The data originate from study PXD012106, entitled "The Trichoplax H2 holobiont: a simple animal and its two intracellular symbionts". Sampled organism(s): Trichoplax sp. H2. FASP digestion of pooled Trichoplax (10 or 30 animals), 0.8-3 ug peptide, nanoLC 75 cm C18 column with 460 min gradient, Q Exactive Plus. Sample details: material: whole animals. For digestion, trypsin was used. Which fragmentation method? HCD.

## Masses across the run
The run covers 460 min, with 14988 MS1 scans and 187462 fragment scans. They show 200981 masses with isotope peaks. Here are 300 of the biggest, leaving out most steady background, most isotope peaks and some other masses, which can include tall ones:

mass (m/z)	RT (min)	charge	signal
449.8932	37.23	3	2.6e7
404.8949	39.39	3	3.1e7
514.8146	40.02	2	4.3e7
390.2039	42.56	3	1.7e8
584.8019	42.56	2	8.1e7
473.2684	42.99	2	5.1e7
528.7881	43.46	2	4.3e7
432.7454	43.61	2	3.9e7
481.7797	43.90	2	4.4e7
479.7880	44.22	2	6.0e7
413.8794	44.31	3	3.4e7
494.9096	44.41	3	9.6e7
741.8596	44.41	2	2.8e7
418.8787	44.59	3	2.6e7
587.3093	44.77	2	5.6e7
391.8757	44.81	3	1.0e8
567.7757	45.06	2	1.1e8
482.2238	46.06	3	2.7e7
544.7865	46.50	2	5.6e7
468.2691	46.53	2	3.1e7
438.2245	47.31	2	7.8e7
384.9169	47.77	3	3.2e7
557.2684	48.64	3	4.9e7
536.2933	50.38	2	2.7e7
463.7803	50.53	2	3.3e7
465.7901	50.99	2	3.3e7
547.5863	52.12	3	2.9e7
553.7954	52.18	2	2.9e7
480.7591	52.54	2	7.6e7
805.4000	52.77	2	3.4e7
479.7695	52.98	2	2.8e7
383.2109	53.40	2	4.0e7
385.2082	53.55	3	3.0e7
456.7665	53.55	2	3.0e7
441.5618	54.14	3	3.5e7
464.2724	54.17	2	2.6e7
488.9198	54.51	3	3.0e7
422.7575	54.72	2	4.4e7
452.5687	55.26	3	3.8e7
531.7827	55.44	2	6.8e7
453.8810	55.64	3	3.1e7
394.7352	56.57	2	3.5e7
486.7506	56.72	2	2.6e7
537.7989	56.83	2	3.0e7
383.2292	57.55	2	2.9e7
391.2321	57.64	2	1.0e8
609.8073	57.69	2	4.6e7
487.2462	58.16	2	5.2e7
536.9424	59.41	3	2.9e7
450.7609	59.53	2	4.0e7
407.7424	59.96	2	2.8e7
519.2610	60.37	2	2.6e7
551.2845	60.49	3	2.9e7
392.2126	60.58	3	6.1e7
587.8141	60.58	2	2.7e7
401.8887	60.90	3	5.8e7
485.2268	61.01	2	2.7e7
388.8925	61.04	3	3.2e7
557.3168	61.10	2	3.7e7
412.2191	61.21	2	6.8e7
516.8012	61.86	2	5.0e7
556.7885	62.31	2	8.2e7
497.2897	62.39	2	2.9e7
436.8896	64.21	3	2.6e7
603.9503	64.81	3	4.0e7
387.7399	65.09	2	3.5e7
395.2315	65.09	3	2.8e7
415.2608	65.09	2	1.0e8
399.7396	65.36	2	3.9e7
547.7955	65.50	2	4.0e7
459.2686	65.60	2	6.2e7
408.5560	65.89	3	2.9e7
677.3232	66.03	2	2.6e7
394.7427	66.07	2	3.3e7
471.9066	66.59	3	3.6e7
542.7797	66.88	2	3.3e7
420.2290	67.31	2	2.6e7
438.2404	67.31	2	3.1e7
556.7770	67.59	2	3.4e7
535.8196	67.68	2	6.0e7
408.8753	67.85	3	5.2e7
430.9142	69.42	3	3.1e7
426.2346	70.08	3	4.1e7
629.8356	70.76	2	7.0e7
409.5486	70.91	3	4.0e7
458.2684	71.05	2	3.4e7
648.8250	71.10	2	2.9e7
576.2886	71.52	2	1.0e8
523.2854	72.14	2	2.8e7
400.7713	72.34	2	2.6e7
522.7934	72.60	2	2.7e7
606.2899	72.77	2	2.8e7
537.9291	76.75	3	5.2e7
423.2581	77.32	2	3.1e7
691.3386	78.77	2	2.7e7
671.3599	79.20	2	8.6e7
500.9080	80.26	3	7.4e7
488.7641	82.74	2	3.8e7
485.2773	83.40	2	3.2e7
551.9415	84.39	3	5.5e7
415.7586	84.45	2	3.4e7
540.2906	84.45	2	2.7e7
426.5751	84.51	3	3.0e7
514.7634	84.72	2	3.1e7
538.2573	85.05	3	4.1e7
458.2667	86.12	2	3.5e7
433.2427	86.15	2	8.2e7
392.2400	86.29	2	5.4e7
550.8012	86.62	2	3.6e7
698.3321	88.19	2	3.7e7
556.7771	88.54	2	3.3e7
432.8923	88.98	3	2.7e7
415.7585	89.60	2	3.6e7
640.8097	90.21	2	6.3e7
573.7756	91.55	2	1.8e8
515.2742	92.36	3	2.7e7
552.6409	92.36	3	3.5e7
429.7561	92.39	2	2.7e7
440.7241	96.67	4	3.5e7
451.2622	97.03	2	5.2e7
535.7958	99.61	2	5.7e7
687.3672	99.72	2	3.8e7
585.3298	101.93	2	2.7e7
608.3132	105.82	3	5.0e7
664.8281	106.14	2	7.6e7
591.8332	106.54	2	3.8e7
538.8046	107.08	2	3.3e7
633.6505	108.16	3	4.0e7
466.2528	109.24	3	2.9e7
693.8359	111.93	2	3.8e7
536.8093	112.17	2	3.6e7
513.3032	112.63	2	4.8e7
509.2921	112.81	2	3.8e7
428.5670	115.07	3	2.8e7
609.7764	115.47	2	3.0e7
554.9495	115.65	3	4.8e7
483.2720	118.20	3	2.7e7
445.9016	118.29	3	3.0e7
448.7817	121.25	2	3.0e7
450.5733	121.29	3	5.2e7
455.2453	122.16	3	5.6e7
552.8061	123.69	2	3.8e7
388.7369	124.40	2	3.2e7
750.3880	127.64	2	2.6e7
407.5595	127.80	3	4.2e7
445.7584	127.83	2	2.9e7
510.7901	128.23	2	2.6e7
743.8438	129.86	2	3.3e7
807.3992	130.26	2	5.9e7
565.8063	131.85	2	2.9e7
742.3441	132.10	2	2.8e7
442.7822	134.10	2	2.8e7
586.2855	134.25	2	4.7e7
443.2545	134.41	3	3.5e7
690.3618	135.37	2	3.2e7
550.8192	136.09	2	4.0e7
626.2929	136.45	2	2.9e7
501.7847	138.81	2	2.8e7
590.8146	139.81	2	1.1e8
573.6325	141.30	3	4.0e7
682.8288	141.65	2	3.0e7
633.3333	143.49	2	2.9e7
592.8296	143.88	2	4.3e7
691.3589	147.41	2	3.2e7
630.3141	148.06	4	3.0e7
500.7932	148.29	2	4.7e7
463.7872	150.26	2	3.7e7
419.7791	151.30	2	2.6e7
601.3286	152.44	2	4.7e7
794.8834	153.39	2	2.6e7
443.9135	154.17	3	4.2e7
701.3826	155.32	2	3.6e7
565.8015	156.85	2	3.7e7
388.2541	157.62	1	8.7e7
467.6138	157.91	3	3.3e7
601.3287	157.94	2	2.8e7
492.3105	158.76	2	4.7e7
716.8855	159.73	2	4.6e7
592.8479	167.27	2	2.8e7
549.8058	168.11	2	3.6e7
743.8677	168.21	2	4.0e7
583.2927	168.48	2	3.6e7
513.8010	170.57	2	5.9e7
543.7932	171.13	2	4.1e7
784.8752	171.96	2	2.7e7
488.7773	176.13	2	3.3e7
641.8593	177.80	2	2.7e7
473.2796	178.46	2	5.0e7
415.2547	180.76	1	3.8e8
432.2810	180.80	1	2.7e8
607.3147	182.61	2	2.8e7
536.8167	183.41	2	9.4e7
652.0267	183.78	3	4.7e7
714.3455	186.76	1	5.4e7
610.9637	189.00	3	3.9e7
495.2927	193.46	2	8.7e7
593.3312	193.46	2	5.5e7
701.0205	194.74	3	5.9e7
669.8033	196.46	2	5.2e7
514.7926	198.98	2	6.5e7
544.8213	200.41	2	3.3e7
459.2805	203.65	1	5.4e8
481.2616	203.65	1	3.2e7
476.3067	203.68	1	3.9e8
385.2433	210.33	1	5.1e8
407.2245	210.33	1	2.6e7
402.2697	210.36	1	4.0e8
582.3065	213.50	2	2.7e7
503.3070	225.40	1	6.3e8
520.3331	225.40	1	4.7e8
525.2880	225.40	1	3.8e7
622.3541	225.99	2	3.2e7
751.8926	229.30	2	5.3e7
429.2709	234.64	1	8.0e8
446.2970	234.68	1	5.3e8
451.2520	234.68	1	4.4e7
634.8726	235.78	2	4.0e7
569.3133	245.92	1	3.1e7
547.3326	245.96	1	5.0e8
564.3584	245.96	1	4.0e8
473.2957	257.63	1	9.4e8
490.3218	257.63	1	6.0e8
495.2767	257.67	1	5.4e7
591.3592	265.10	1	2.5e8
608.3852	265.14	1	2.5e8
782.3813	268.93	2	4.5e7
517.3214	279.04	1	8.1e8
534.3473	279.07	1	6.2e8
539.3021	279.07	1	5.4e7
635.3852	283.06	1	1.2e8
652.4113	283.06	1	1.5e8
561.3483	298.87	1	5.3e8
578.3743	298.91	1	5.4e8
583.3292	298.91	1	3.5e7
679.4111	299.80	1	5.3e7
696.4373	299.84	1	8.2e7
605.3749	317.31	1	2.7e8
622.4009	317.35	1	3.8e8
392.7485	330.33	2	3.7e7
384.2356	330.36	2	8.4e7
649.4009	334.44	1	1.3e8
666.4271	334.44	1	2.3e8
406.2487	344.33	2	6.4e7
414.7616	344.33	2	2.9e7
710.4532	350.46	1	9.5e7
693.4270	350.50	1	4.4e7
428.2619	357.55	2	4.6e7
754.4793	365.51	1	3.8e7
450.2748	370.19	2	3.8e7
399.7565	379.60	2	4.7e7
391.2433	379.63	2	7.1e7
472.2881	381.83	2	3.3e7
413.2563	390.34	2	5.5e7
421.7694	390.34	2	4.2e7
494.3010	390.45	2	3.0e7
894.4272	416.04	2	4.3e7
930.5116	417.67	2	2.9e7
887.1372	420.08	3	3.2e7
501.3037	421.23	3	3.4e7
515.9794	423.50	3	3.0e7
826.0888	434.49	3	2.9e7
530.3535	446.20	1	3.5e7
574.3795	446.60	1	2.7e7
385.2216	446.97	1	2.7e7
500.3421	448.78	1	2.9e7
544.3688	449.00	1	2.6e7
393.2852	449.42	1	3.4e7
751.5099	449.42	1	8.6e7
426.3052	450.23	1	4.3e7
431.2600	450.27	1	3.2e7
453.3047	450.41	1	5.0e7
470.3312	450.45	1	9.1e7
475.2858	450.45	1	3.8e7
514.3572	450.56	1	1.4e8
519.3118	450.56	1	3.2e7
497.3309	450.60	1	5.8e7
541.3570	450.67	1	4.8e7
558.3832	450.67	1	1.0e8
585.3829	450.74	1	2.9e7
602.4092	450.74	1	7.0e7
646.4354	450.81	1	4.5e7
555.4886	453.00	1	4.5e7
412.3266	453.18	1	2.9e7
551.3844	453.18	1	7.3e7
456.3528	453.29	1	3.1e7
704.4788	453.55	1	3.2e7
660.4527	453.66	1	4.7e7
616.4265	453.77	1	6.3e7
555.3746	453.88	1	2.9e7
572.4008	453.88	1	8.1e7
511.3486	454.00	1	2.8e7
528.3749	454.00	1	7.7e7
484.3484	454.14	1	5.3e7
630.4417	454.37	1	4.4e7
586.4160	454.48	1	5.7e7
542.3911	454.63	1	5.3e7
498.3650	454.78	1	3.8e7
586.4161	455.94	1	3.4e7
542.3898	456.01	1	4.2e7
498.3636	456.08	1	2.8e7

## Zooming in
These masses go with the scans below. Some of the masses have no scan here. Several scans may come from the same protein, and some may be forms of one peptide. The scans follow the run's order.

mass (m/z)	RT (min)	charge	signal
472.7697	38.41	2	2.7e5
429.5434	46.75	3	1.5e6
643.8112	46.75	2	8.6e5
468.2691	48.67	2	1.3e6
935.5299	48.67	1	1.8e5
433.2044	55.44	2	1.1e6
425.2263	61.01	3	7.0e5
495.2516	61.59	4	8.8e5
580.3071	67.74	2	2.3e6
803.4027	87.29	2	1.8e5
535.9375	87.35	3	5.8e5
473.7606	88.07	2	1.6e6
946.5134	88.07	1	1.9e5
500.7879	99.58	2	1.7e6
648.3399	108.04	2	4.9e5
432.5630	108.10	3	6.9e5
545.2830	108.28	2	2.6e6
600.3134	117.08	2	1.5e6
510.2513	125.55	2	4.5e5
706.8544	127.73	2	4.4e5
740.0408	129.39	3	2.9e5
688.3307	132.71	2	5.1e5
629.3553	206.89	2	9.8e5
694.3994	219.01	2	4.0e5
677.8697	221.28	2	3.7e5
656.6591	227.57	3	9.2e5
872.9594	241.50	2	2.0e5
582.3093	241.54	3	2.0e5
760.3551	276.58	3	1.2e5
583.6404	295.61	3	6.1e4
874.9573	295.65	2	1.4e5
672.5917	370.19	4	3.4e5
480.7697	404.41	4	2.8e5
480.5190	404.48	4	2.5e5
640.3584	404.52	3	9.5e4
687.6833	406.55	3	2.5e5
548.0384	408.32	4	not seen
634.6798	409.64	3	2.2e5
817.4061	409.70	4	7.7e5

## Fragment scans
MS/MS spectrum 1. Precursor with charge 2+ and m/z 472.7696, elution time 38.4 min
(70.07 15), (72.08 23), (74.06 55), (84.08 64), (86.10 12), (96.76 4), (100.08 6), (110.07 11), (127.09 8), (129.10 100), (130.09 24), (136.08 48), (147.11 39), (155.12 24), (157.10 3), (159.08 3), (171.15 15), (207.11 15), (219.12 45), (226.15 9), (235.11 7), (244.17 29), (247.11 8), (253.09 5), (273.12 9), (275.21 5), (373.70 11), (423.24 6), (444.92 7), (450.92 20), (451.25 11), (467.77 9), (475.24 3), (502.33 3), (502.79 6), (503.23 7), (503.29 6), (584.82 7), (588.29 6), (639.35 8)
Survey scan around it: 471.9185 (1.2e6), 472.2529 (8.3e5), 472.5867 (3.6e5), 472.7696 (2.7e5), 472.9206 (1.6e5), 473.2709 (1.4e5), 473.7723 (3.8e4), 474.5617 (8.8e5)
Candidate sequences:
- VVHDHIPK [99%]
Source protein: ABC transporter domain-containing protein (TRIADDRAFT_60879, B3S9E7, Trichoplax adhaerens)
Ions assigned:
147.11 y1+
244.17 y2+
373.70 y6++
423.24 y7++
588.29 b5+
129.10 y1-H2O+
130.09 y1-NH3+
226.15 y2-H2O+
171.15 a2+
503.23 internal-HDHI
70.07 immonium P
72.08 immonium V
84.08 immonium K-NH3
86.10 immonium L/I
110.07 immonium H

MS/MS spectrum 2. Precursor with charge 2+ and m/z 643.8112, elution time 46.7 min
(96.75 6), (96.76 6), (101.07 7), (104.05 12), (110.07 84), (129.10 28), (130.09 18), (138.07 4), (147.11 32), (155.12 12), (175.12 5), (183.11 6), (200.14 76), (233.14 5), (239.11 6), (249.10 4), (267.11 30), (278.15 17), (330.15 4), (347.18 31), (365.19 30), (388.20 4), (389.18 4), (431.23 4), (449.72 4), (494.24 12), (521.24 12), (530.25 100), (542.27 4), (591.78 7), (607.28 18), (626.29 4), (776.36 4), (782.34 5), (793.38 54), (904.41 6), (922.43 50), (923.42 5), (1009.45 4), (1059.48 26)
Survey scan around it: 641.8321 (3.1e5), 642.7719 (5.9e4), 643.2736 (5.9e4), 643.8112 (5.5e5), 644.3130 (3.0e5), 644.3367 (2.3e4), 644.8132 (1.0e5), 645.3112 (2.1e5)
Candidate sequences:
- NIHESVSNQMK [99%]
Source protein: Protein kinase domain-containing protein (TRIADDRAFT_49758, B3RID6, Trichoplax adhaerens)
Ions assigned:
147.11 y1+
278.15 y2+
607.28 y5+
793.38 y7+
922.43 y8+
1059.48 y9+
530.25 y9++
365.19 b3+
494.24 b4+
129.10 y1-H2O+
130.09 y1-NH3+
388.20 y3-H2O+
389.18 y3-NH3+
776.36 y7-NH3+
904.41 y8-H2O+
521.24 y9-H2O++
347.18 b3-H2O+
200.14 a2+
239.11 internal-HE-CO
249.10 internal-HE-H2O
267.11 internal-HE
101.07 immonium Q
104.05 immonium M
110.07 immonium H

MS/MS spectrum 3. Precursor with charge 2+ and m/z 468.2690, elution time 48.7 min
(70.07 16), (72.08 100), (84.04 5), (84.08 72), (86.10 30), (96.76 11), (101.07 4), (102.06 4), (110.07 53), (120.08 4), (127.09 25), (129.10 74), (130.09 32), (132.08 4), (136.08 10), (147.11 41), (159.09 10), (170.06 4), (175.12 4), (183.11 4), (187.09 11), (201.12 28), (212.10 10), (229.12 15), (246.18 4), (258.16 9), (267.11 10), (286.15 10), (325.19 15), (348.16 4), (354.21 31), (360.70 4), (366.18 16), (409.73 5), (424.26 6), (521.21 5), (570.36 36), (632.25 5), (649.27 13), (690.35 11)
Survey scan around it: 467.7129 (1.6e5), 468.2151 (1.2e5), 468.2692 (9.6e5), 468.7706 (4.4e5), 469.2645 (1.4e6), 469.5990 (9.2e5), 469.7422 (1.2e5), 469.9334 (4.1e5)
Candidate sequences:
- VEHPNIVK [99%]
Source protein: Protein kinase domain-containing protein (TRIADDRAFT_49758, B3RID6, Trichoplax adhaerens)
Ions assigned:
147.11 y1+
246.18 y2+
570.36 y5+
354.21 y6++
229.12 b2+
366.18 b3+
690.35 b6+
129.10 y1-H2O+
130.09 y1-NH3+
409.73 y7-H2O++
348.16 b3-H2O+
201.12 a2+
212.10 internal-PN
267.11 internal-EH
325.19 internal-PNI
424.26 internal-PNIV
70.07 immonium P
72.08 immonium V
84.04 immonium E-H2O
84.08 immonium K-NH3
86.10 immonium L/I
102.06 immonium E
110.07 immonium H

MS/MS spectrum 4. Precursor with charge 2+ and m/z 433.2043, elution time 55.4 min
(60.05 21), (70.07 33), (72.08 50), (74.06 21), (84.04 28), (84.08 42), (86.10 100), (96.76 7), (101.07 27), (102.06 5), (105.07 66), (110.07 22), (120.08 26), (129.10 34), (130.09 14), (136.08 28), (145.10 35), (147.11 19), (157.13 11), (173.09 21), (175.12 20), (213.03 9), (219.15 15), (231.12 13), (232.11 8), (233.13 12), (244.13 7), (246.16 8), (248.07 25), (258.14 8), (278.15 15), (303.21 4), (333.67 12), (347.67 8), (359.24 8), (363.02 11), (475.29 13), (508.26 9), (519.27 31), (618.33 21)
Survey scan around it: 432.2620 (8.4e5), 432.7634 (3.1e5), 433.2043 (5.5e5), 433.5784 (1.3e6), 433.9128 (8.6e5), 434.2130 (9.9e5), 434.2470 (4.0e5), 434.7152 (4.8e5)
Candidate sequences:
- SC(+57.02)VC(+57.02)LAR [99%]
Source protein: Phosphoacetylglucosamine mutase (TRIADDRAFT_28324, B3S2Y2, Trichoplax adhaerens)
Ions assigned:
175.12 y1+
246.16 y2+
359.24 y3+
519.27 y4+
618.33 y5+
248.07 b2+
60.05 a1+
72.08 immonium V
86.10 immonium L/I

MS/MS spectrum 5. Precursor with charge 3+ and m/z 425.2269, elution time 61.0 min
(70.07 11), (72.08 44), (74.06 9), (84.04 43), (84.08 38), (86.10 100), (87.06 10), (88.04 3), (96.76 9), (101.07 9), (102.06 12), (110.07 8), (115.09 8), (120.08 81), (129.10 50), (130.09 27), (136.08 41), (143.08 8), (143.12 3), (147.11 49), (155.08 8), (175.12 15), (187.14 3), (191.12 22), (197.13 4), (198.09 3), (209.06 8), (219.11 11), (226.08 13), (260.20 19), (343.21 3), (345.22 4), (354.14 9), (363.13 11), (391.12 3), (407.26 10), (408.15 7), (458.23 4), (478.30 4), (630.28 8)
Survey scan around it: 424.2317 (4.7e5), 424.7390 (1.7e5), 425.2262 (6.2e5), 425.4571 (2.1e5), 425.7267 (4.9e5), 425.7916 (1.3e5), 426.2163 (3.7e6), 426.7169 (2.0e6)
Candidate sequences: unknown

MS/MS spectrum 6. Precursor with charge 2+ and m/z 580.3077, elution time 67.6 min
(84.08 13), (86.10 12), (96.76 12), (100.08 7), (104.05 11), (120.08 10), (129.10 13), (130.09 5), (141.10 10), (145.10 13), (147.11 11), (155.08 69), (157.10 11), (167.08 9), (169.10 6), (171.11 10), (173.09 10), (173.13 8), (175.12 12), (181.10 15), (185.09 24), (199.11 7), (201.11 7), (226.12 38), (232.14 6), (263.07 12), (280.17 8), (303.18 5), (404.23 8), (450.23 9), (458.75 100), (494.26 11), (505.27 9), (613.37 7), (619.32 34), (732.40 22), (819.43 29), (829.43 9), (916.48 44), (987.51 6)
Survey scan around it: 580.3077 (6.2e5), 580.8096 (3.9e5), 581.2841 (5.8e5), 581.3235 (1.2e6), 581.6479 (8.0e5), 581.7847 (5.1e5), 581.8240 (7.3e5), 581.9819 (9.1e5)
Candidate sequences:
- ATAPSLNTTAGR [99%]
Source protein: Presequence translocated-associated motor subunit PAM17, mitochondrial (TRIADDRAFT_56126, B3RX92, Trichoplax adhaerens)
Ions assigned:
175.12 y1+
232.14 y2+
303.18 y3+
404.23 y4+
505.27 y5+
619.32 y6+
732.40 y7+
819.43 y8+
916.48 y9+
458.75 y9++
987.51 y10+
494.26 y10++
173.09 b2+
450.23 y9-NH3++
155.08 b2-H2O+
226.12 b3-H2O+
145.10 a2+
141.10 internal-AP-CO
157.10 internal-PS-CO
167.08 internal-PS-H2O
169.10 internal-AP
185.09 internal-PS
86.10 immonium L/I

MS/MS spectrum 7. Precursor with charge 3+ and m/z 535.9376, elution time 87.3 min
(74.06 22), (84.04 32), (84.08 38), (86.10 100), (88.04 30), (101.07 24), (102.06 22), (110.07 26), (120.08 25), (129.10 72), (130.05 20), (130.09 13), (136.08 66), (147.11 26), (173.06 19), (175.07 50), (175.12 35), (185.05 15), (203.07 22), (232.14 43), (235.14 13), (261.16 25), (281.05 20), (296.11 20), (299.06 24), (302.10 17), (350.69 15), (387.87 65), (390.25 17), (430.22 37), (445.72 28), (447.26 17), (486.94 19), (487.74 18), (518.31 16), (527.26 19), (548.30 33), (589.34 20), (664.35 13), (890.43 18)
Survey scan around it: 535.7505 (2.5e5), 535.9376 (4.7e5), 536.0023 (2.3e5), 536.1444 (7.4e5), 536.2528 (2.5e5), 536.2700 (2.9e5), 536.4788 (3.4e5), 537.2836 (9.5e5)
Candidate sequences:
- LKDDATADDLTSVNK [90%]
Source protein: ABC transporter domain-containing protein (TRIADDRAFT_60879, B3S9E7, Trichoplax adhaerens)
Ions assigned:
147.11 y1+
74.06 y1++
261.16 y2+
447.26 y4+
548.30 y5+
129.10 y1-H2O+
130.09 y1-NH3+
302.10 internal-DDA
84.08 immonium K-NH3
86.10 immonium L/I
88.04 immonium D

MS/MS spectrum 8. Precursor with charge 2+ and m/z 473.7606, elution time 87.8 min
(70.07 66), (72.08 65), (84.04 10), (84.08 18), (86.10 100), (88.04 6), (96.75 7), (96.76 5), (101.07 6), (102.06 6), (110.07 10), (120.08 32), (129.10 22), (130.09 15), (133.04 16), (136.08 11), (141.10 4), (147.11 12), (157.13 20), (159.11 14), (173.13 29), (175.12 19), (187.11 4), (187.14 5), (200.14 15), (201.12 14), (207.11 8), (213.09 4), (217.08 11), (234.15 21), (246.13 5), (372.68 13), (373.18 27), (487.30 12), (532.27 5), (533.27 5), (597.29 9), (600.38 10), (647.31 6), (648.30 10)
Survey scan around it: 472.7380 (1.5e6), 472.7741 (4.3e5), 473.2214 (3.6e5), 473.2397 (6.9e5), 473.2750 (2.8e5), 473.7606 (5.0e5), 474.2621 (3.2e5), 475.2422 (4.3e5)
Candidate sequences:
- VSC(+57.02)LQALR [95%]
Source protein: Protein kinase domain-containing protein (TRIADDRAFT_49758, B3RID6, Trichoplax adhaerens)
Ions assigned:
175.12 y1+
487.30 y4+
600.38 y5+
187.11 b2+
159.11 a2+
72.08 immonium V
84.04 immonium Q-NH3
86.10 immonium L/I
101.07 immonium Q
133.04 immonium C(cam)

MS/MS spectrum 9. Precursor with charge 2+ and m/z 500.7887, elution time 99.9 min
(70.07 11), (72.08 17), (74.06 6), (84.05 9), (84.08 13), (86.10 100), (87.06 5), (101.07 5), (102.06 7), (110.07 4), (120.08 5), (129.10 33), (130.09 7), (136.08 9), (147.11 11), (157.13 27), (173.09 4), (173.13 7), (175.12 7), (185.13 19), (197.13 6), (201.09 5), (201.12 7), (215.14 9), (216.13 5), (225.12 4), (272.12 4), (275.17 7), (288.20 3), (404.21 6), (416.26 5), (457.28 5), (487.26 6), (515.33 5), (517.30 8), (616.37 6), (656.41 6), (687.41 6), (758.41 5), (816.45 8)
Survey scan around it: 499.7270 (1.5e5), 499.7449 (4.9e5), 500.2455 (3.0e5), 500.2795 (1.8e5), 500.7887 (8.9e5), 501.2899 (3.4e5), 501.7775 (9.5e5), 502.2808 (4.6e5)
Candidate sequences:
- LAEAVIEGAK [99%]
Source protein: Phosphoacetylglucosamine mutase (TRIADDRAFT_28324, B3S2Y2, Trichoplax adhaerens)
Ions assigned:
147.11 y1+
275.17 y3+
404.21 y4+
517.30 y5+
616.37 y6+
687.41 y7+
816.45 y8+
185.13 b2+
129.10 y1-H2O+
130.09 y1-NH3+
201.12 y2-NH3+
157.13 a2+
173.09 internal-AE-CO
201.09 internal-AE
272.12 internal-AEA
72.08 immonium V
84.05 immonium E-H2O
84.08 immonium K-NH3
86.10 immonium L/I
102.06 immonium E

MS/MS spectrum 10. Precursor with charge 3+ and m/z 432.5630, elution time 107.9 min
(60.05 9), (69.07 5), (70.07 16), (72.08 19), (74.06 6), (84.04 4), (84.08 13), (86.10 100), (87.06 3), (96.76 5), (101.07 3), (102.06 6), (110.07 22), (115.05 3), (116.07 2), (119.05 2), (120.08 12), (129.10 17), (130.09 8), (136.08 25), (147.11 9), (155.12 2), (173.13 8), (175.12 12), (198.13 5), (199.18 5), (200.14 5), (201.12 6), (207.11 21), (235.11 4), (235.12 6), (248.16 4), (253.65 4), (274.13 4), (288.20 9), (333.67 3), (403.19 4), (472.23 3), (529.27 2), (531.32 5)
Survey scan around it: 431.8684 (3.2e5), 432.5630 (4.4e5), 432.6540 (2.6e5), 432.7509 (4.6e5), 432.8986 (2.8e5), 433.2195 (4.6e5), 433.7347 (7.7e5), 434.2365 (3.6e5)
Candidate sequences:
- HPWISGGEALTK [90%]
Source protein: Protein kinase domain-containing protein (TRIADDRAFT_49758, B3RID6, Trichoplax adhaerens)
Ions assigned:
147.11 y1+
74.06 y1++
248.16 y2+
235.12 b2+
129.10 y1-H2O+
130.09 y1-NH3+
116.07 y2-NH3++
403.19 b3-H2O+
87.06 internal-GG-CO
115.05 internal-GG
173.13 internal-IS-CO
201.12 internal-IS
60.05 immonium S
70.07 immonium P
84.04 immonium E-H2O
84.08 immonium K-NH3
86.10 immonium L/I
102.06 immonium E
110.07 immonium H

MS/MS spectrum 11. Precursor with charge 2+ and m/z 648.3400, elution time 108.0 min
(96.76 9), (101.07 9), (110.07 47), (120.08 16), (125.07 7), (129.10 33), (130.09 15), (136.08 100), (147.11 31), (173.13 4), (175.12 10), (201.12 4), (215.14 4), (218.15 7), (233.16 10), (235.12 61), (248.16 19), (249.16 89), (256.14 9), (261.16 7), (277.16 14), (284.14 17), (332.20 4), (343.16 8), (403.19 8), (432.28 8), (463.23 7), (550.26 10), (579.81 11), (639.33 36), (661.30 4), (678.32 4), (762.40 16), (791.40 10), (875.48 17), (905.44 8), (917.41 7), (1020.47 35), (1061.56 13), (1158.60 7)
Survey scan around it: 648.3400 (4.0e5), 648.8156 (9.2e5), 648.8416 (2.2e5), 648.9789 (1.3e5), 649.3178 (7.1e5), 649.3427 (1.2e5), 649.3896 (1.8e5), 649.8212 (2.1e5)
Same neutral mass as scan 10, in a different charge state and at about the same time. The peaks in common include scan 10's b2+, y1+ and y2+.
Candidate sequences:
- HPWISGGEALTK [99%]
Source protein: Protein kinase domain-containing protein (TRIADDRAFT_49758, B3RID6, Trichoplax adhaerens)
Ions assigned:
147.11 y1+
248.16 y2+
432.28 y4+
762.40 y8+
875.48 y9+
1061.56 y10+
1158.60 y11+
579.81 y11++
235.12 b2+
129.10 y1-H2O+
130.09 y1-NH3+
403.19 b3-H2O+
639.33 precursor-H2O++
173.13 internal-IS-CO
201.12 internal-IS
215.14 internal-LT
256.14 internal-PW-CO
284.14 internal-PW
110.07 immonium H
Further peaks fit a co-eluting peptide: YIDNLQSNMAK, charge 2, m/z 648.82; its peaks: y2+ 218.15, b2+ 277.16, y4+ 463.23, y5+ 550.26, y6+ 678.32, y7+ 791.40, y8+ 905.44, y9+ 1020.47

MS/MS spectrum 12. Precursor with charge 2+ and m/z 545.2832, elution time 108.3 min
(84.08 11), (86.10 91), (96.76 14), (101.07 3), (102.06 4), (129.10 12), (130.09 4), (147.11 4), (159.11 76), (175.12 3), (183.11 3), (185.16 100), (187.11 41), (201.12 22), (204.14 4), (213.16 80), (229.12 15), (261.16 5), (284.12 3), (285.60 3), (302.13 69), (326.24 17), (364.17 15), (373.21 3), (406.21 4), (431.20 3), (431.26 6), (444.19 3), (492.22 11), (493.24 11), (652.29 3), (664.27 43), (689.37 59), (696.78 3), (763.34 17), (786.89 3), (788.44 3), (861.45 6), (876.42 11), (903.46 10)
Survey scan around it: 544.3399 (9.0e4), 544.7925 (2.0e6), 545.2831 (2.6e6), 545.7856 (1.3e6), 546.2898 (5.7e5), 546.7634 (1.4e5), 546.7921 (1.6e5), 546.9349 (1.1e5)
Candidate sequences:
- SVDVPVSC(+57.02)VK [99%]
Source protein: Phosphoacetylglucosamine mutase (TRIADDRAFT_28324, B3S2Y2, Trichoplax adhaerens)
Ions assigned:
147.11 y1+
406.21 y3+
493.24 y4+
689.37 y6+
788.44 y7+
903.46 y8+
187.11 b2+
302.13 b3+
129.10 y1-H2O+
130.09 y1-NH3+
284.12 b3-H2O+
159.11 a2+
84.08 immonium K-NH3

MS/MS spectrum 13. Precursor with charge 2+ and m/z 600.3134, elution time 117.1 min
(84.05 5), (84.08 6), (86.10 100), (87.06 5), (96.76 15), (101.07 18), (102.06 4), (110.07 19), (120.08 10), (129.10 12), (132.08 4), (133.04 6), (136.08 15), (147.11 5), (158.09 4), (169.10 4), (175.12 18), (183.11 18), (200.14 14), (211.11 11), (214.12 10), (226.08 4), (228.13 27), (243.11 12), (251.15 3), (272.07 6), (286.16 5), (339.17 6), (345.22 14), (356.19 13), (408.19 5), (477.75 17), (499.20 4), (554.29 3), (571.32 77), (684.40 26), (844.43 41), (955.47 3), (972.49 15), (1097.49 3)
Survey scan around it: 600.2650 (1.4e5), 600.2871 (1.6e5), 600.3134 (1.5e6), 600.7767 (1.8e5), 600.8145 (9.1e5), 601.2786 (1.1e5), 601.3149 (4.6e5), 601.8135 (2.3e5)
Candidate sequences:
- INQC(+57.02)LPEGIR [99%]
Source protein: Phosphoacetylglucosamine mutase (TRIADDRAFT_28324, B3S2Y2, Trichoplax adhaerens)
Ions assigned:
175.12 y1+
345.22 y3+
571.32 y5+
286.16 y5++
684.40 y6+
844.43 y7+
972.49 y8+
228.13 b2+
356.19 b3+
158.09 y1-NH3+
554.29 y5-NH3+
955.47 y8-NH3+
477.75 y8-H2O++
211.11 b2-NH3+
339.17 b3-NH3+
499.20 b4-NH3+
200.14 a2+
243.11 internal-NQ
84.05 immonium E-H2O
86.10 immonium L/I
87.06 immonium N
101.07 immonium Q
102.06 immonium E
133.04 immonium C(cam)

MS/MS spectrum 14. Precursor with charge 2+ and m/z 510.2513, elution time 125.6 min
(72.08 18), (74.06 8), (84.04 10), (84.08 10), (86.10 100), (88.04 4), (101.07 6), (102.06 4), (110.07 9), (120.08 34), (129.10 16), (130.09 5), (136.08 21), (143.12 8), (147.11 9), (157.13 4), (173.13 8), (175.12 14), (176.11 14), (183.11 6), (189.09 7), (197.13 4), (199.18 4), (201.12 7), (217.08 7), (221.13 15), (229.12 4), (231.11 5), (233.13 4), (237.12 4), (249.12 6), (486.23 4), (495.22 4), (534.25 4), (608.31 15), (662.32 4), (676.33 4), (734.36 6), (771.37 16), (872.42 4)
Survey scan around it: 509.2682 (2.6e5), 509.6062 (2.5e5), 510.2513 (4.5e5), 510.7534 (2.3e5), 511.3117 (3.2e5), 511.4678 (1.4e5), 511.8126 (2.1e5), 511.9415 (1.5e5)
Candidate sequences:
- FTYGTAGFR [99%]
Source protein: Phosphoacetylglucosamine mutase (TRIADDRAFT_28324, B3S2Y2, Trichoplax adhaerens)
Ions assigned:
175.12 y1+
608.31 y6+
771.37 y7+
872.42 y8+
249.12 b2+
231.11 b2-H2O+
221.13 a2+
74.06 immonium T
120.08 immonium F
136.08 immonium Y

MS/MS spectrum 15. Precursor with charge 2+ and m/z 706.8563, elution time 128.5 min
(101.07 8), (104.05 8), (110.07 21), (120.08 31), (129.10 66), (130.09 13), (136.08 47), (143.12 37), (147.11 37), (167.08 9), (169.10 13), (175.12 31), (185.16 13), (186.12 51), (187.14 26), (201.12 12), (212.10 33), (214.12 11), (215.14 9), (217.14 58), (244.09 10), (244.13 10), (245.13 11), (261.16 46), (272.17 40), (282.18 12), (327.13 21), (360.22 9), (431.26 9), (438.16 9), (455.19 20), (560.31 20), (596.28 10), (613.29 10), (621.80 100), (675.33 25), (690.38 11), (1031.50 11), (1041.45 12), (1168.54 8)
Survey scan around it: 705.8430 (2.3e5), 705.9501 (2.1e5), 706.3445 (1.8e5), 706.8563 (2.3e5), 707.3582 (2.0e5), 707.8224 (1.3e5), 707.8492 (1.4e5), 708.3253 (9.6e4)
Candidate sequences:
- GIPNDQIDEAVNK [99%]
Source protein: ABC transporter domain-containing protein (TRIADDRAFT_60879, B3S9E7, Trichoplax adhaerens)
Ions assigned:
147.11 y1+
261.16 y2+
360.22 y3+
431.26 y4+
560.31 y5+
675.33 y6+
1031.50 y9+
621.80 y11++
129.10 y1-H2O+
130.09 y1-NH3+
244.13 y2-NH3+
613.29 y11-NH3++
143.12 a2+
327.13 internal-PND
455.19 internal-PNDQ
101.07 immonium Q

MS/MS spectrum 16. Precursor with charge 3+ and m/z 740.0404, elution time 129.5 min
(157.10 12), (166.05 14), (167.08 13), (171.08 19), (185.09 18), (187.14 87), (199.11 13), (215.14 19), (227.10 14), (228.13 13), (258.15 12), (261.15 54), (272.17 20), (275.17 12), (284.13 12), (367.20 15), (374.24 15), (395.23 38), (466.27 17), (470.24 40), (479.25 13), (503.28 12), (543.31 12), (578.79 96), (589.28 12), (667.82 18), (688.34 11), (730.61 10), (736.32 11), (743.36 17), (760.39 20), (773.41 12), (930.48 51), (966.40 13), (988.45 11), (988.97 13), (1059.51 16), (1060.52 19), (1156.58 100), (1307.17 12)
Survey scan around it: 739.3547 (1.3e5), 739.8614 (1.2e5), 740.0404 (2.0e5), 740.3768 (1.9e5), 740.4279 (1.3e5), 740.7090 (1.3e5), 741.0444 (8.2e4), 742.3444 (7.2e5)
Candidate sequences:
- TIKAETETTSPEGLQEEINK [90%]
Source protein: Phosphoacetylglucosamine mutase (TRIADDRAFT_28324, B3S2Y2, Trichoplax adhaerens)
Ions assigned:
261.15 y2+
374.24 y3+
503.28 y4+
760.39 y6+
930.48 y8+
1156.58 y10+
578.79 y10++
215.14 b2+
543.31 b5+
773.41 b7+
743.36 y6-NH3+
479.25 b9-H2O++
187.14 a2+
157.10 internal-SP-CO
167.08 internal-SP-H2O
185.09 internal-SP
199.11 internal-PE-CO
227.10 internal-PE
228.13 internal-IN

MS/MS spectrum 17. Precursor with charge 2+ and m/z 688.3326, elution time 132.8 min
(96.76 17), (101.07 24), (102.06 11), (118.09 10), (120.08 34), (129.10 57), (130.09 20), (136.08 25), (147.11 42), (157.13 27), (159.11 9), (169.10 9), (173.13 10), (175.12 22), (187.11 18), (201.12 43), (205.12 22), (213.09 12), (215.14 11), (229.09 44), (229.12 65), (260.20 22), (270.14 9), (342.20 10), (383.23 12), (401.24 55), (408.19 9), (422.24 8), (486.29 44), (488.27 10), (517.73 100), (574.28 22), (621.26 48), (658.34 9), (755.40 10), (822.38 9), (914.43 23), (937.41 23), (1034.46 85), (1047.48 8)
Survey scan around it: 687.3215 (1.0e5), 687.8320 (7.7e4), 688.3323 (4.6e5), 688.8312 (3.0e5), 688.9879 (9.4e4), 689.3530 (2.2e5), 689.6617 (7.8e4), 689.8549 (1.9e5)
Candidate sequences:
- LDLPDSEDSGTVK [90%]
Source protein: Platelet-derived growth factor (PDGF) family profile domain-containing protein (TRIADDRAFT_57372, B3RZ94, Trichoplax adhaerens)
Ions assigned:
147.11 y1+
822.38 y8+
937.41 y9+
1034.46 y10+
517.73 y10++
574.28 y11++
229.12 b2+
342.20 b3+
129.10 y1-H2O+
130.09 y1-NH3+
201.12 a2+
102.06 immonium E

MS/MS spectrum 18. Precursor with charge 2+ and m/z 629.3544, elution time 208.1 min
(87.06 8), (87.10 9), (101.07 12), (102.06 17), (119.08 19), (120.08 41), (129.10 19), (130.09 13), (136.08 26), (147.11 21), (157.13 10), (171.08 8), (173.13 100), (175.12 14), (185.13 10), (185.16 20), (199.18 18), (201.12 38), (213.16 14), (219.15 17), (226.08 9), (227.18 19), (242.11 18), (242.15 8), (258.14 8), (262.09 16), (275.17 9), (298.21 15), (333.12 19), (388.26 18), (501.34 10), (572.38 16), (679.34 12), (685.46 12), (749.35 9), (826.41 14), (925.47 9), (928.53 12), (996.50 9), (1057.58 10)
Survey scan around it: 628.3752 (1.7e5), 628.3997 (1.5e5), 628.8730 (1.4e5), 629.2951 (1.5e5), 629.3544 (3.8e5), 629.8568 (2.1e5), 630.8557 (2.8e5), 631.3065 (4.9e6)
Candidate sequences:
- SLENEIAILQK [99%]
Source protein: Protein kinase domain-containing protein (TRIADDRAFT_49758, B3RID6, Trichoplax adhaerens)
Ions assigned:
147.11 y1+
275.17 y2+
388.26 y3+
501.34 y4+
572.38 y5+
685.46 y6+
928.53 y8+
1057.58 y9+
201.12 b2+
129.10 y1-H2O+
130.09 y1-NH3+
258.14 y2-NH3+
173.13 a2+
298.21 internal-IAI
87.06 immonium N
101.07 immonium Q
102.06 immonium E

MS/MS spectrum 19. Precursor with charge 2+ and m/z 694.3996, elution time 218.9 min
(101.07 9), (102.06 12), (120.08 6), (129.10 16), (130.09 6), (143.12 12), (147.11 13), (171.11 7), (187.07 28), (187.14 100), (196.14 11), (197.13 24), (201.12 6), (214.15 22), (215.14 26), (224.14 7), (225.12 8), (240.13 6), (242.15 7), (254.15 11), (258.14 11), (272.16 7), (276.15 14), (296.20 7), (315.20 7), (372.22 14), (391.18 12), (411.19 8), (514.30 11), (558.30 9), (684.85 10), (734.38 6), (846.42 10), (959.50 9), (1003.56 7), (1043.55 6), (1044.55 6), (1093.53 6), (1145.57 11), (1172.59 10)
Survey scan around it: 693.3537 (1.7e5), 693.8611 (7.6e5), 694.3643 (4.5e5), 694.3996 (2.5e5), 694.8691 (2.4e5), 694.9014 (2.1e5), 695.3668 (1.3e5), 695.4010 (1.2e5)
Candidate sequences:
- AVTIGLVGYPNVGK [90%]
Source protein: Large subunit GTPase 1 homolog (TRIADDRAFT_57384, B3RZA7, Trichoplax adhaerens)
Ions assigned:
147.11 y1+
514.30 y5+
734.38 y7+
1003.56 y10+
171.11 b2+
272.16 b3+
129.10 y1-H2O+
130.09 y1-NH3+
254.15 b3-H2O+
143.12 a2+

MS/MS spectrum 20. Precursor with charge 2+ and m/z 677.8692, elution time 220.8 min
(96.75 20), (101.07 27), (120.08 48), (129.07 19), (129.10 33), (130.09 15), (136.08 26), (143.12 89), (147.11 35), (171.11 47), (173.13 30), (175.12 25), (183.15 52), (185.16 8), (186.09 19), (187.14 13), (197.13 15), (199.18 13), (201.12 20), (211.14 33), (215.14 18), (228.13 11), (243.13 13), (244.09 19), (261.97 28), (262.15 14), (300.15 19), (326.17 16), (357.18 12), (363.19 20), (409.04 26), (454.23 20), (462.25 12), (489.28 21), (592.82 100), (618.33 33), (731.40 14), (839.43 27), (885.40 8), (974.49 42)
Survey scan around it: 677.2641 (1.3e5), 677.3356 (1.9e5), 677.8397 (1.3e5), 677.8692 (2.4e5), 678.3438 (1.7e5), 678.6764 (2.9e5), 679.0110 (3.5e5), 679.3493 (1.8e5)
Candidate sequences:
- GIPLDQIEGAVSR [99%]
Source protein: ABC transporter domain-containing protein (TRIADDRAFT_60879, B3S9E7, Trichoplax adhaerens)
Ions assigned:
175.12 y1+
262.15 y2+
489.28 y5+
618.33 y6+
731.40 y7+
974.49 y9+
592.82 y11++
171.11 b2+
143.12 a2+
228.13 internal-GAV
300.15 internal-IEG
326.17 internal-PLD
357.18 internal-LDQ
454.23 internal-PLDQ
101.07 immonium Q
Further peaks fit a co-eluting peptide: AGGDTIMFVVTDK, charge 2, m/z 677.34; its peaks: b2+ 129.07, y1+ 147.11, b3+ 186.09, y3+ 363.19, y4+ 462.25, y7+ 839.43

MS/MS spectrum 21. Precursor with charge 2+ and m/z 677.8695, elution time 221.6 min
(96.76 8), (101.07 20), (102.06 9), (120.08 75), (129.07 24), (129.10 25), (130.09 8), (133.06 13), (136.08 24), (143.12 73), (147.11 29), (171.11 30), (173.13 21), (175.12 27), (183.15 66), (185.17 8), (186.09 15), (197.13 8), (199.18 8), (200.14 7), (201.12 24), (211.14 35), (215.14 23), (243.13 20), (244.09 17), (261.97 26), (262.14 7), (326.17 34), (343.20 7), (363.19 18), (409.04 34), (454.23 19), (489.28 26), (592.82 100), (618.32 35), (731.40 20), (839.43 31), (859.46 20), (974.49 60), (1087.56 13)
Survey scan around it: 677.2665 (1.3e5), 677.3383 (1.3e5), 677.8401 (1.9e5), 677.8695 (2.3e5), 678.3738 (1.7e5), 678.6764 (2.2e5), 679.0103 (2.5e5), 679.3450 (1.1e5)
Same precursor as scan 20. Shared peaks include that scan's b2+, y1+, y5+, y6+, y7+, y9+ and y11++.
Candidate sequences:
- GIPLDQIEGAVSR [99%]
Source protein: ABC transporter domain-containing protein (TRIADDRAFT_60879, B3S9E7, Trichoplax adhaerens)
Ions assigned:
175.12 y1+
489.28 y5+
618.32 y6+
731.40 y7+
859.46 y8+
974.49 y9+
1087.56 y10+
592.82 y11++
171.11 b2+
143.12 a2+
326.17 internal-PLD
454.23 internal-PLDQ
101.07 immonium Q
102.06 immonium E

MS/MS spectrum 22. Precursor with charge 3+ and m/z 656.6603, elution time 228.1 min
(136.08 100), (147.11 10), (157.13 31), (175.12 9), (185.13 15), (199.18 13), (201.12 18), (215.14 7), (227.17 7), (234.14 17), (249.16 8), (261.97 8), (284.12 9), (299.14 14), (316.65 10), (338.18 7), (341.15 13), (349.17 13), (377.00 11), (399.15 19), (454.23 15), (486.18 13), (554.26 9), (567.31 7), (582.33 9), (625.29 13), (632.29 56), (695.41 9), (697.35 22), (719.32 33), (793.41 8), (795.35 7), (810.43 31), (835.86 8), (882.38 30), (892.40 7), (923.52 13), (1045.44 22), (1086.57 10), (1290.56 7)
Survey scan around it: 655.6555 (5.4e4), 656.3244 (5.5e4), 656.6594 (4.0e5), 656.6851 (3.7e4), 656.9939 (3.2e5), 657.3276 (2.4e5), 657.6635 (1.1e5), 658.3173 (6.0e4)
Candidate sequences:
- DLKPENLLYYSPADDSK [99%]
Source protein: Protein kinase domain-containing protein (TRIADDRAFT_49758, B3RID6, Trichoplax adhaerens)
Ions assigned:
147.11 y1+
234.14 y2+
349.17 y3+
632.29 y6+
316.65 y6++
719.32 y7+
882.38 y8+
1045.44 y9+
697.35 b6+
810.43 b7+
923.52 b8+
793.41 b7-NH3+
201.12 a2+
199.18 internal-LL-CO
227.17 internal-LL
284.12 internal-PAD
341.15 internal-PEN
399.15 internal-PADD
454.23 internal-PENL
486.18 internal-PADDS
567.31 internal-PENLL
136.08 immonium Y

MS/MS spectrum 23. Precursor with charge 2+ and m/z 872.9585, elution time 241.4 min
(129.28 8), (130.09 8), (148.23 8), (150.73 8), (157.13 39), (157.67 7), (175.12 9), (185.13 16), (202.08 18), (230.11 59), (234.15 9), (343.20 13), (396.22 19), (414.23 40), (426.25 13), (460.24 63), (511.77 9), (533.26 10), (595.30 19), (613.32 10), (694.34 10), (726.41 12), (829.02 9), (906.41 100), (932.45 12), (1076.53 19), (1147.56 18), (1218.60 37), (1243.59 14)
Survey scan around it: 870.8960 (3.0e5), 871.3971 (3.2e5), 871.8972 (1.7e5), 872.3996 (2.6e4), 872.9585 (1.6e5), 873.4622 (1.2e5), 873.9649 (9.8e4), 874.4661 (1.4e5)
Candidate sequences:
- AITQIAAGIPDSFPESK [99%]
Source protein: ABC transporter domain-containing protein (TRIADDRAFT_60879, B3S9E7, Trichoplax adhaerens)
Ions assigned:
234.15 y2+
460.24 y4+
694.34 y6+
906.41 y8+
1076.53 y10+
1147.56 y11+
1218.60 y12+
185.13 b2+
414.23 b4+
726.41 b8+
130.09 y1-NH3+
396.22 b4-H2O+
157.13 a2+
230.11 internal-TQ
343.20 internal-ITQ

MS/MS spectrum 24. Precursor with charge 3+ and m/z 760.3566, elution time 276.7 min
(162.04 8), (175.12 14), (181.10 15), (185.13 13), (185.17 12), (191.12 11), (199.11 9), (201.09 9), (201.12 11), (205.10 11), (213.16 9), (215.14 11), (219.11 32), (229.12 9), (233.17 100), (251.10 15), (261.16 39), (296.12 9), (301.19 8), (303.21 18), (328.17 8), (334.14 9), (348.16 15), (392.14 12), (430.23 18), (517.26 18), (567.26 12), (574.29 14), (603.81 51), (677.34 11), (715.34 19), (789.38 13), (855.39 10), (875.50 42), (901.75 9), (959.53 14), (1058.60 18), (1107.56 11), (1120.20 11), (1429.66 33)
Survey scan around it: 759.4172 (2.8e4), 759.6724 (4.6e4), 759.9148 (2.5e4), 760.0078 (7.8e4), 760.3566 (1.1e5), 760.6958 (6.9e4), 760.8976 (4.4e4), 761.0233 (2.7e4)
Candidate sequences: not identified

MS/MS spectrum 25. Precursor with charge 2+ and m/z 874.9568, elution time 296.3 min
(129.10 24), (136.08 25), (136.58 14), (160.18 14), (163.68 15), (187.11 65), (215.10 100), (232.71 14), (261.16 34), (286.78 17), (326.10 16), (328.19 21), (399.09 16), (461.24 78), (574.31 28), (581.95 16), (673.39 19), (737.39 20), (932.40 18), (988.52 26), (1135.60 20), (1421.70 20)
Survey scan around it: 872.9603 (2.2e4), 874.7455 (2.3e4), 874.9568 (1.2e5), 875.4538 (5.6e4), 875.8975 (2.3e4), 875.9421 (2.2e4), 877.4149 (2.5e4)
Candidate sequences:
- DVLGTGAFSEVVLAENK [99%]
Source protein: Protein kinase domain-containing protein (TRIADDRAFT_49758, B3RID6, Trichoplax adhaerens)
Ions assigned:
261.16 y2+
461.24 y4+
574.31 y5+
673.39 y6+
988.52 y9+
1135.60 y10+
1421.70 y14+
215.10 b2+
328.19 b3+
129.10 y1-H2O+
187.11 a2+

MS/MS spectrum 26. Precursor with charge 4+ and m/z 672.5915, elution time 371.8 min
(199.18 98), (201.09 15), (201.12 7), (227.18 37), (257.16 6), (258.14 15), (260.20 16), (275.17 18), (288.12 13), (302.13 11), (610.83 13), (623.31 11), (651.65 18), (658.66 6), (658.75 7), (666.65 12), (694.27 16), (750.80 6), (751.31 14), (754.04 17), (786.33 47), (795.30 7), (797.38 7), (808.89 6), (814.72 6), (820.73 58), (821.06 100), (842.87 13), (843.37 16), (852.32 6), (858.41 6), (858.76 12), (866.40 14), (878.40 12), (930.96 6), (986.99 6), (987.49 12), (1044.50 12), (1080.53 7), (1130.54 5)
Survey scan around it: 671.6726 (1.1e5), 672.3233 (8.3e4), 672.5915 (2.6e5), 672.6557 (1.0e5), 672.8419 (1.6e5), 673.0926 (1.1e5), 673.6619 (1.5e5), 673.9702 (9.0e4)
Candidate sequences: unassigned

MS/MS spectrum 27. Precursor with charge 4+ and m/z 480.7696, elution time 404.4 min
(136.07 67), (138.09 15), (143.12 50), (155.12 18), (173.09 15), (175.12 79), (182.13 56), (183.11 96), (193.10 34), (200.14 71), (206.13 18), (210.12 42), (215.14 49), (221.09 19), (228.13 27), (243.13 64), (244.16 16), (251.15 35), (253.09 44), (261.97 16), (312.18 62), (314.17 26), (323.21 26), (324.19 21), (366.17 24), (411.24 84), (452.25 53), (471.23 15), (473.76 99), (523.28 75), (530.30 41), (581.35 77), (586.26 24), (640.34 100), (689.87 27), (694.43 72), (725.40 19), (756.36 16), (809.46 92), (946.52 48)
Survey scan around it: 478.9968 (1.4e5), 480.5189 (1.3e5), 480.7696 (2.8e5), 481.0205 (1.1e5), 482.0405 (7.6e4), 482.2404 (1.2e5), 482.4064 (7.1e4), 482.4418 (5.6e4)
Candidate sequences:
- QVLEAVGYLHDIGIVHR at M+1 [99%]
Source protein: Protein kinase domain-containing protein (TRIADDRAFT_49758, B3RID6, Trichoplax adhaerens)
Ions assigned:
175.12 y1+
312.18 y2+
411.24 y3+
206.13 y3++
581.35 y5+
694.43 y6+
809.46 y7+
946.52 y8+
473.76 y8++
530.30 y9++
640.34 y11++
725.40 y13++
228.13 b2+
210.12 b2-H2O+
323.21 b3-H2O+
324.19 b3-NH3+
452.25 b4-H2O+
523.28 b5-H2O+
200.14 a2+
193.10 internal-GY-CO
215.14 internal-LE-CO
221.09 internal-GY
243.13 internal-LE
251.15 internal-LH
253.09 internal-HD
314.17 internal-LEA
366.17 internal-LHD
471.23 internal-GYLH
136.07 immonium Y

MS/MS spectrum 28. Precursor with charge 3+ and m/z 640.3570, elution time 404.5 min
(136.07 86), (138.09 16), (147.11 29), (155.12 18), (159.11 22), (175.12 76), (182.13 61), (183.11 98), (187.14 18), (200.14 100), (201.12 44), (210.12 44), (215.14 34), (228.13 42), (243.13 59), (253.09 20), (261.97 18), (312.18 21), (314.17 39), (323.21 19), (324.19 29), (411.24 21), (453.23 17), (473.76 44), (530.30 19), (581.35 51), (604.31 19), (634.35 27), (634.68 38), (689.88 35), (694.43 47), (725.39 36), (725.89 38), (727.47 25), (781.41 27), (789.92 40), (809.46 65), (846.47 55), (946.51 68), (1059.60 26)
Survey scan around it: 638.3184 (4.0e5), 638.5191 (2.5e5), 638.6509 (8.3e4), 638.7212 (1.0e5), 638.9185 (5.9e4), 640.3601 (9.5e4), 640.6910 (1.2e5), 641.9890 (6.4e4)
Candidate sequences:
- QVLEAVGYLHDIGIVHR [99%]
Source protein: Protein kinase domain-containing protein (TRIADDRAFT_49758, B3RID6, Trichoplax adhaerens)
Ions assigned:
175.12 y1+
312.18 y2+
411.24 y3+
581.35 y5+
694.43 y6+
809.46 y7+
946.51 y8+
473.76 y8++
1059.60 y9+
530.30 y9++
689.88 y12++
789.92 y14++
846.47 y15++
228.13 b2+
781.41 y14-NH3++
210.12 b2-H2O+
323.21 b3-H2O+
324.19 b3-NH3+
453.23 b4-NH3+
604.31 b11-H2O++
200.14 a2+
634.35 precursor-H2O+++
634.68 precursor-NH3+++
215.14 internal-LE-CO
243.13 internal-LE
253.09 internal-HD
314.17 internal-LEA
136.07 immonium Y

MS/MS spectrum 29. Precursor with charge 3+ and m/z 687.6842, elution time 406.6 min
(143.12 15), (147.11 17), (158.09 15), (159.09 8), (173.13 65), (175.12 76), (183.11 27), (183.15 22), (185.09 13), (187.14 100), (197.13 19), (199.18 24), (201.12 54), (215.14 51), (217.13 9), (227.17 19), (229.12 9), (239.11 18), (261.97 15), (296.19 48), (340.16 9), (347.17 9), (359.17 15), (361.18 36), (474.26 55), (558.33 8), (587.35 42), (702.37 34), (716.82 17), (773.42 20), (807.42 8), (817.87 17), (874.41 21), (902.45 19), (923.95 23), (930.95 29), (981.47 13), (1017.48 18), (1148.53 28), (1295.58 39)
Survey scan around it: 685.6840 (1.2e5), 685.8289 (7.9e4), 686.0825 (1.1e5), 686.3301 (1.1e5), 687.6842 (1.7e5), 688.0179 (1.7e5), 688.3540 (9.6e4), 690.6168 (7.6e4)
Candidate sequences:
- VTLLTTHFMDEADILADR [99%]
Source protein: ABC transporter domain-containing protein (TRIADDRAFT_60879, B3S9E7, Trichoplax adhaerens)
Ions assigned:
175.12 y1+
361.18 y3+
474.26 y4+
587.35 y5+
702.37 y6+
773.42 y7+
902.45 y8+
1017.48 y9+
1295.58 y11+
716.82 y12++
817.87 y14++
874.41 y15++
930.95 y16++
981.47 y17++
201.12 b2+
158.09 y1-NH3+
183.11 b2-H2O+
296.19 b3-H2O+
173.13 a2+
187.14 internal-TL-CO
197.13 internal-TL-H2O
199.18 internal-LL-CO
215.14 internal-TL
227.17 internal-LL
229.12 internal-DI
239.11 internal-TH
340.16 internal-TTH

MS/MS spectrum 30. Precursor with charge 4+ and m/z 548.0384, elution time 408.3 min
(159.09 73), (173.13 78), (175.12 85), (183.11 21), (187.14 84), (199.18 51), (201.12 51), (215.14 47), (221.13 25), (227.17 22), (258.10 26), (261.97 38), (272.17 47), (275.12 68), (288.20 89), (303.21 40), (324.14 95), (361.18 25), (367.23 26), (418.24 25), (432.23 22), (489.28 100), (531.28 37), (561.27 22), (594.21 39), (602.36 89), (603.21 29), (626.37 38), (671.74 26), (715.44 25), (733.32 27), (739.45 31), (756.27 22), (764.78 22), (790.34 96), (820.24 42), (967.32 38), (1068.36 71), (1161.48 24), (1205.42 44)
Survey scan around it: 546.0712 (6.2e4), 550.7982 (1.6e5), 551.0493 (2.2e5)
Compared with scan 29, the neutral mass is about 128.09 Da heavier. Shared peaks include scan 29's b2+. Shifted by that mass: that scan's y1+ to 303.21 (y2+ here), y3+ to 489.28 (y4+ here), y4+ to 602.36 (y5+ here), y5+ to 715.44 (y6+ here).
Candidate sequences:
- VTLLTTHFMDEADILADRK [90%]
Source protein: ABC transporter domain-containing protein (TRIADDRAFT_60879, B3S9E7, Trichoplax adhaerens)
Ions assigned:
303.21 y2+
418.24 y3+
489.28 y4+
602.36 y5+
715.44 y6+
201.12 b2+
183.11 b2-H2O+
173.13 a2+

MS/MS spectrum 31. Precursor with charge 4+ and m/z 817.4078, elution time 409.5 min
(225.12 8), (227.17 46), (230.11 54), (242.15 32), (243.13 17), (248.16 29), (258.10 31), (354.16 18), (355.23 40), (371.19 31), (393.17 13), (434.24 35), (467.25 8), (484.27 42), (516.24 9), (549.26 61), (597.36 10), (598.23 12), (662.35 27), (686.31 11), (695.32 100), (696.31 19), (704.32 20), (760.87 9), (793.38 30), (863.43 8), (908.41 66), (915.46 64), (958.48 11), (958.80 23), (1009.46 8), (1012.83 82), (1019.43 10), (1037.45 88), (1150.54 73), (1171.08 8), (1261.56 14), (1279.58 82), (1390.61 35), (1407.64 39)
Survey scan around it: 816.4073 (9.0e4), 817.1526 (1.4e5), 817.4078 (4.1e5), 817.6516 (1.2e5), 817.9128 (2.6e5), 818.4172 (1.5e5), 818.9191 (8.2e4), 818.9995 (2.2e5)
Candidate sequences: unassigned

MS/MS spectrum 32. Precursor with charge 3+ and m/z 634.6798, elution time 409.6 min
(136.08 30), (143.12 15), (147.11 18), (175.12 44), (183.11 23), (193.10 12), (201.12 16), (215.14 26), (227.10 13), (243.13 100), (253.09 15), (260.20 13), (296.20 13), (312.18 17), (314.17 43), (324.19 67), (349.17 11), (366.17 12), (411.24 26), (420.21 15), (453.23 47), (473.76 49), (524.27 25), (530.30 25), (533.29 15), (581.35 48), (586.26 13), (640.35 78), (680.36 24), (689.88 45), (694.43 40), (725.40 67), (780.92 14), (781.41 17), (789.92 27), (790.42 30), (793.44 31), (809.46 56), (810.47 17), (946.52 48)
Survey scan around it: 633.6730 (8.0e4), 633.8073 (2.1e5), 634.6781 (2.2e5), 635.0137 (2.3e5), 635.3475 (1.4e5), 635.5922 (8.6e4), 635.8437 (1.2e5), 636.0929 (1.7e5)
Relative to scan 28, the neutral mass is about 17.03 Da lighter. Recurring here: scan 28's y5+, y6+, y7+, y8+, y8++, y9++, y12++ and y14++.
Candidate sequences:
- (-17.03)-QVLEAVGYLHDIGIVHR [99%]
Source protein: Protein kinase domain-containing protein (TRIADDRAFT_49758, B3RID6, Trichoplax adhaerens)
Ions assigned:
175.12 y1+
312.18 y2+
411.24 y3+
581.35 y5+
694.43 y6+
809.46 y7+
946.52 y8+
473.76 y8++
530.30 y9++
640.35 y11++
689.88 y12++
725.40 y13++
789.92 y14++
324.19 b3+
453.23 b4+
524.27 b5+
680.36 b7+
780.92 y14-H2O++
193.10 b2-H2O+
183.11 a2+
296.20 a3+
215.14 internal-LE-CO
243.13 internal-LE
253.09 internal-HD
314.17 internal-LEA
366.17 internal-LHD
136.08 immonium Y
781.41 y14-H2O++ isotope
790.42 y14++ isotope

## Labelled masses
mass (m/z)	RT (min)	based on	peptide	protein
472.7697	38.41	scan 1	VVHDHIPK	ABC transporter domain-containing protein (B3S9E7)
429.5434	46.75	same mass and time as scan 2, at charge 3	NIHESVSNQMK	Protein kinase domain-containing protein (B3RID6)
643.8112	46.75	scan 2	NIHESVSNQMK	Protein kinase domain-containing protein (B3RID6)
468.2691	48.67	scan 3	VEHPNIVK	Protein kinase domain-containing protein (B3RID6)
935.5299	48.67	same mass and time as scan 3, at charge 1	VEHPNIVK	Protein kinase domain-containing protein (B3RID6)
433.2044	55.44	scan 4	SC(+57.02)VC(+57.02)LAR	Phosphoacetylglucosamine mutase (B3S2Y2)
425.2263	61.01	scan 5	no label	-
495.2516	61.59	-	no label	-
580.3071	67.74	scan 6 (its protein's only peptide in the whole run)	ATAPSLNTTAGR	Presequence translocated-associated motor subunit PAM17, mitochondrial (B3RX92) (rests on one peptide)
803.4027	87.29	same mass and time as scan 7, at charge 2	LKDDATADDLTSVNK	ABC transporter domain-containing protein (B3S9E7)
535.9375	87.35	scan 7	LKDDATADDLTSVNK	ABC transporter domain-containing protein (B3S9E7)
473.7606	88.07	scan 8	VSC(+57.02)LQALR	Protein kinase domain-containing protein (B3RID6)
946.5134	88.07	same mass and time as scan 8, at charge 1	VSC(+57.02)LQALR	Protein kinase domain-containing protein (B3RID6)
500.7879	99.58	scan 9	LAEAVIEGAK	Phosphoacetylglucosamine mutase (B3S2Y2)
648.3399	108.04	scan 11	HPWISGGEALTK	Protein kinase domain-containing protein (B3RID6)
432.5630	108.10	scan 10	HPWISGGEALTK	Protein kinase domain-containing protein (B3RID6)
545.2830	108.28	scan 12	SVDVPVSC(+57.02)VK	Phosphoacetylglucosamine mutase (B3S2Y2)
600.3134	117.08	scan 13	INQC(+57.02)LPEGIR	Phosphoacetylglucosamine mutase (B3S2Y2)
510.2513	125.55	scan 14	FTYGTAGFR	Phosphoacetylglucosamine mutase (B3S2Y2)
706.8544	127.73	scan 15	GIPNDQIDEAVNK	ABC transporter domain-containing protein (B3S9E7)
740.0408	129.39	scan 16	TIKAETETTSPEGLQEEINK	Phosphoacetylglucosamine mutase (B3S2Y2)
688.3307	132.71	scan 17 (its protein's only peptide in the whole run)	LDLPDSEDSGTVK	Platelet-derived growth factor (PDGF) family profile domain-containing protein (B3RZ94) (rests on one peptide)
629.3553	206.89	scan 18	SLENEIAILQK	Protein kinase domain-containing protein (B3RID6)
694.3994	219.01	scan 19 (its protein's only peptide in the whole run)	AVTIGLVGYPNVGK	Large subunit GTPase 1 homolog (B3RZA7) (rests on one peptide)
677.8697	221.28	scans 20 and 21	GIPLDQIEGAVSR	ABC transporter domain-containing protein (B3S9E7)
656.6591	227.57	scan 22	DLKPENLLYYSPADDSK	Protein kinase domain-containing protein (B3RID6)
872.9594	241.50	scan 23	AITQIAAGIPDSFPESK	ABC transporter domain-containing protein (B3S9E7)
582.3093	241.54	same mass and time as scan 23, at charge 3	AITQIAAGIPDSFPESK	ABC transporter domain-containing protein (B3S9E7)
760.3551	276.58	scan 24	no label	-
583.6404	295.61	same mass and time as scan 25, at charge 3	DVLGTGAFSEVVLAENK	Protein kinase domain-containing protein (B3RID6)
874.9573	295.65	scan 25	DVLGTGAFSEVVLAENK	Protein kinase domain-containing protein (B3RID6)
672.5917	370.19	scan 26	no label	-
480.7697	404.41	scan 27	QVLEAVGYLHDIGIVHR at M+1	Protein kinase domain-containing protein (B3RID6)
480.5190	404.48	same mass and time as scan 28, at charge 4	QVLEAVGYLHDIGIVHR	Protein kinase domain-containing protein (B3RID6)
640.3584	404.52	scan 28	QVLEAVGYLHDIGIVHR	Protein kinase domain-containing protein (B3RID6)
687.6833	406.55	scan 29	VTLLTTHFMDEADILADR	ABC transporter domain-containing protein (B3S9E7)
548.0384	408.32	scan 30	VTLLTTHFMDEADILADRK	ABC transporter domain-containing protein (B3S9E7)
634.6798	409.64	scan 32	(-17.03)-QVLEAVGYLHDIGIVHR	Protein kinase domain-containing protein (B3RID6)
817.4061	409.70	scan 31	no label	-

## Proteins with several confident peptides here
- Scans 1, 7, 15, 20, 21, 23, 29 and 30: 7 peptides of ABC transporter domain-containing protein (TRIADDRAFT_60879, B3S9E7, Trichoplax adhaerens). These scans cover residues 73-89, 475-487, 555-573, 616-623, 688-702 and 1338-1350 of its 1574 residues.
- Scans 2, 3, 8, 10, 11, 18, 22, 25, 27, 28 and 32: 8 peptides of Protein kinase domain-containing protein (TRIADDRAFT_49758, B3RID6, Trichoplax adhaerens). These scans cover residues 21-37, 59-77, 121-154 and 261-291 of its 340 residues.
- Scans 4, 9, 12, 13, 14 and 16: 6 peptides of Phosphoacetylglucosamine mutase (TRIADDRAFT_28324, B3S2Y2, Trichoplax adhaerens). These scans cover residues 22-30, 122-128, 137-146, 253-262, 338-347 and 460-479 of its 537 residues.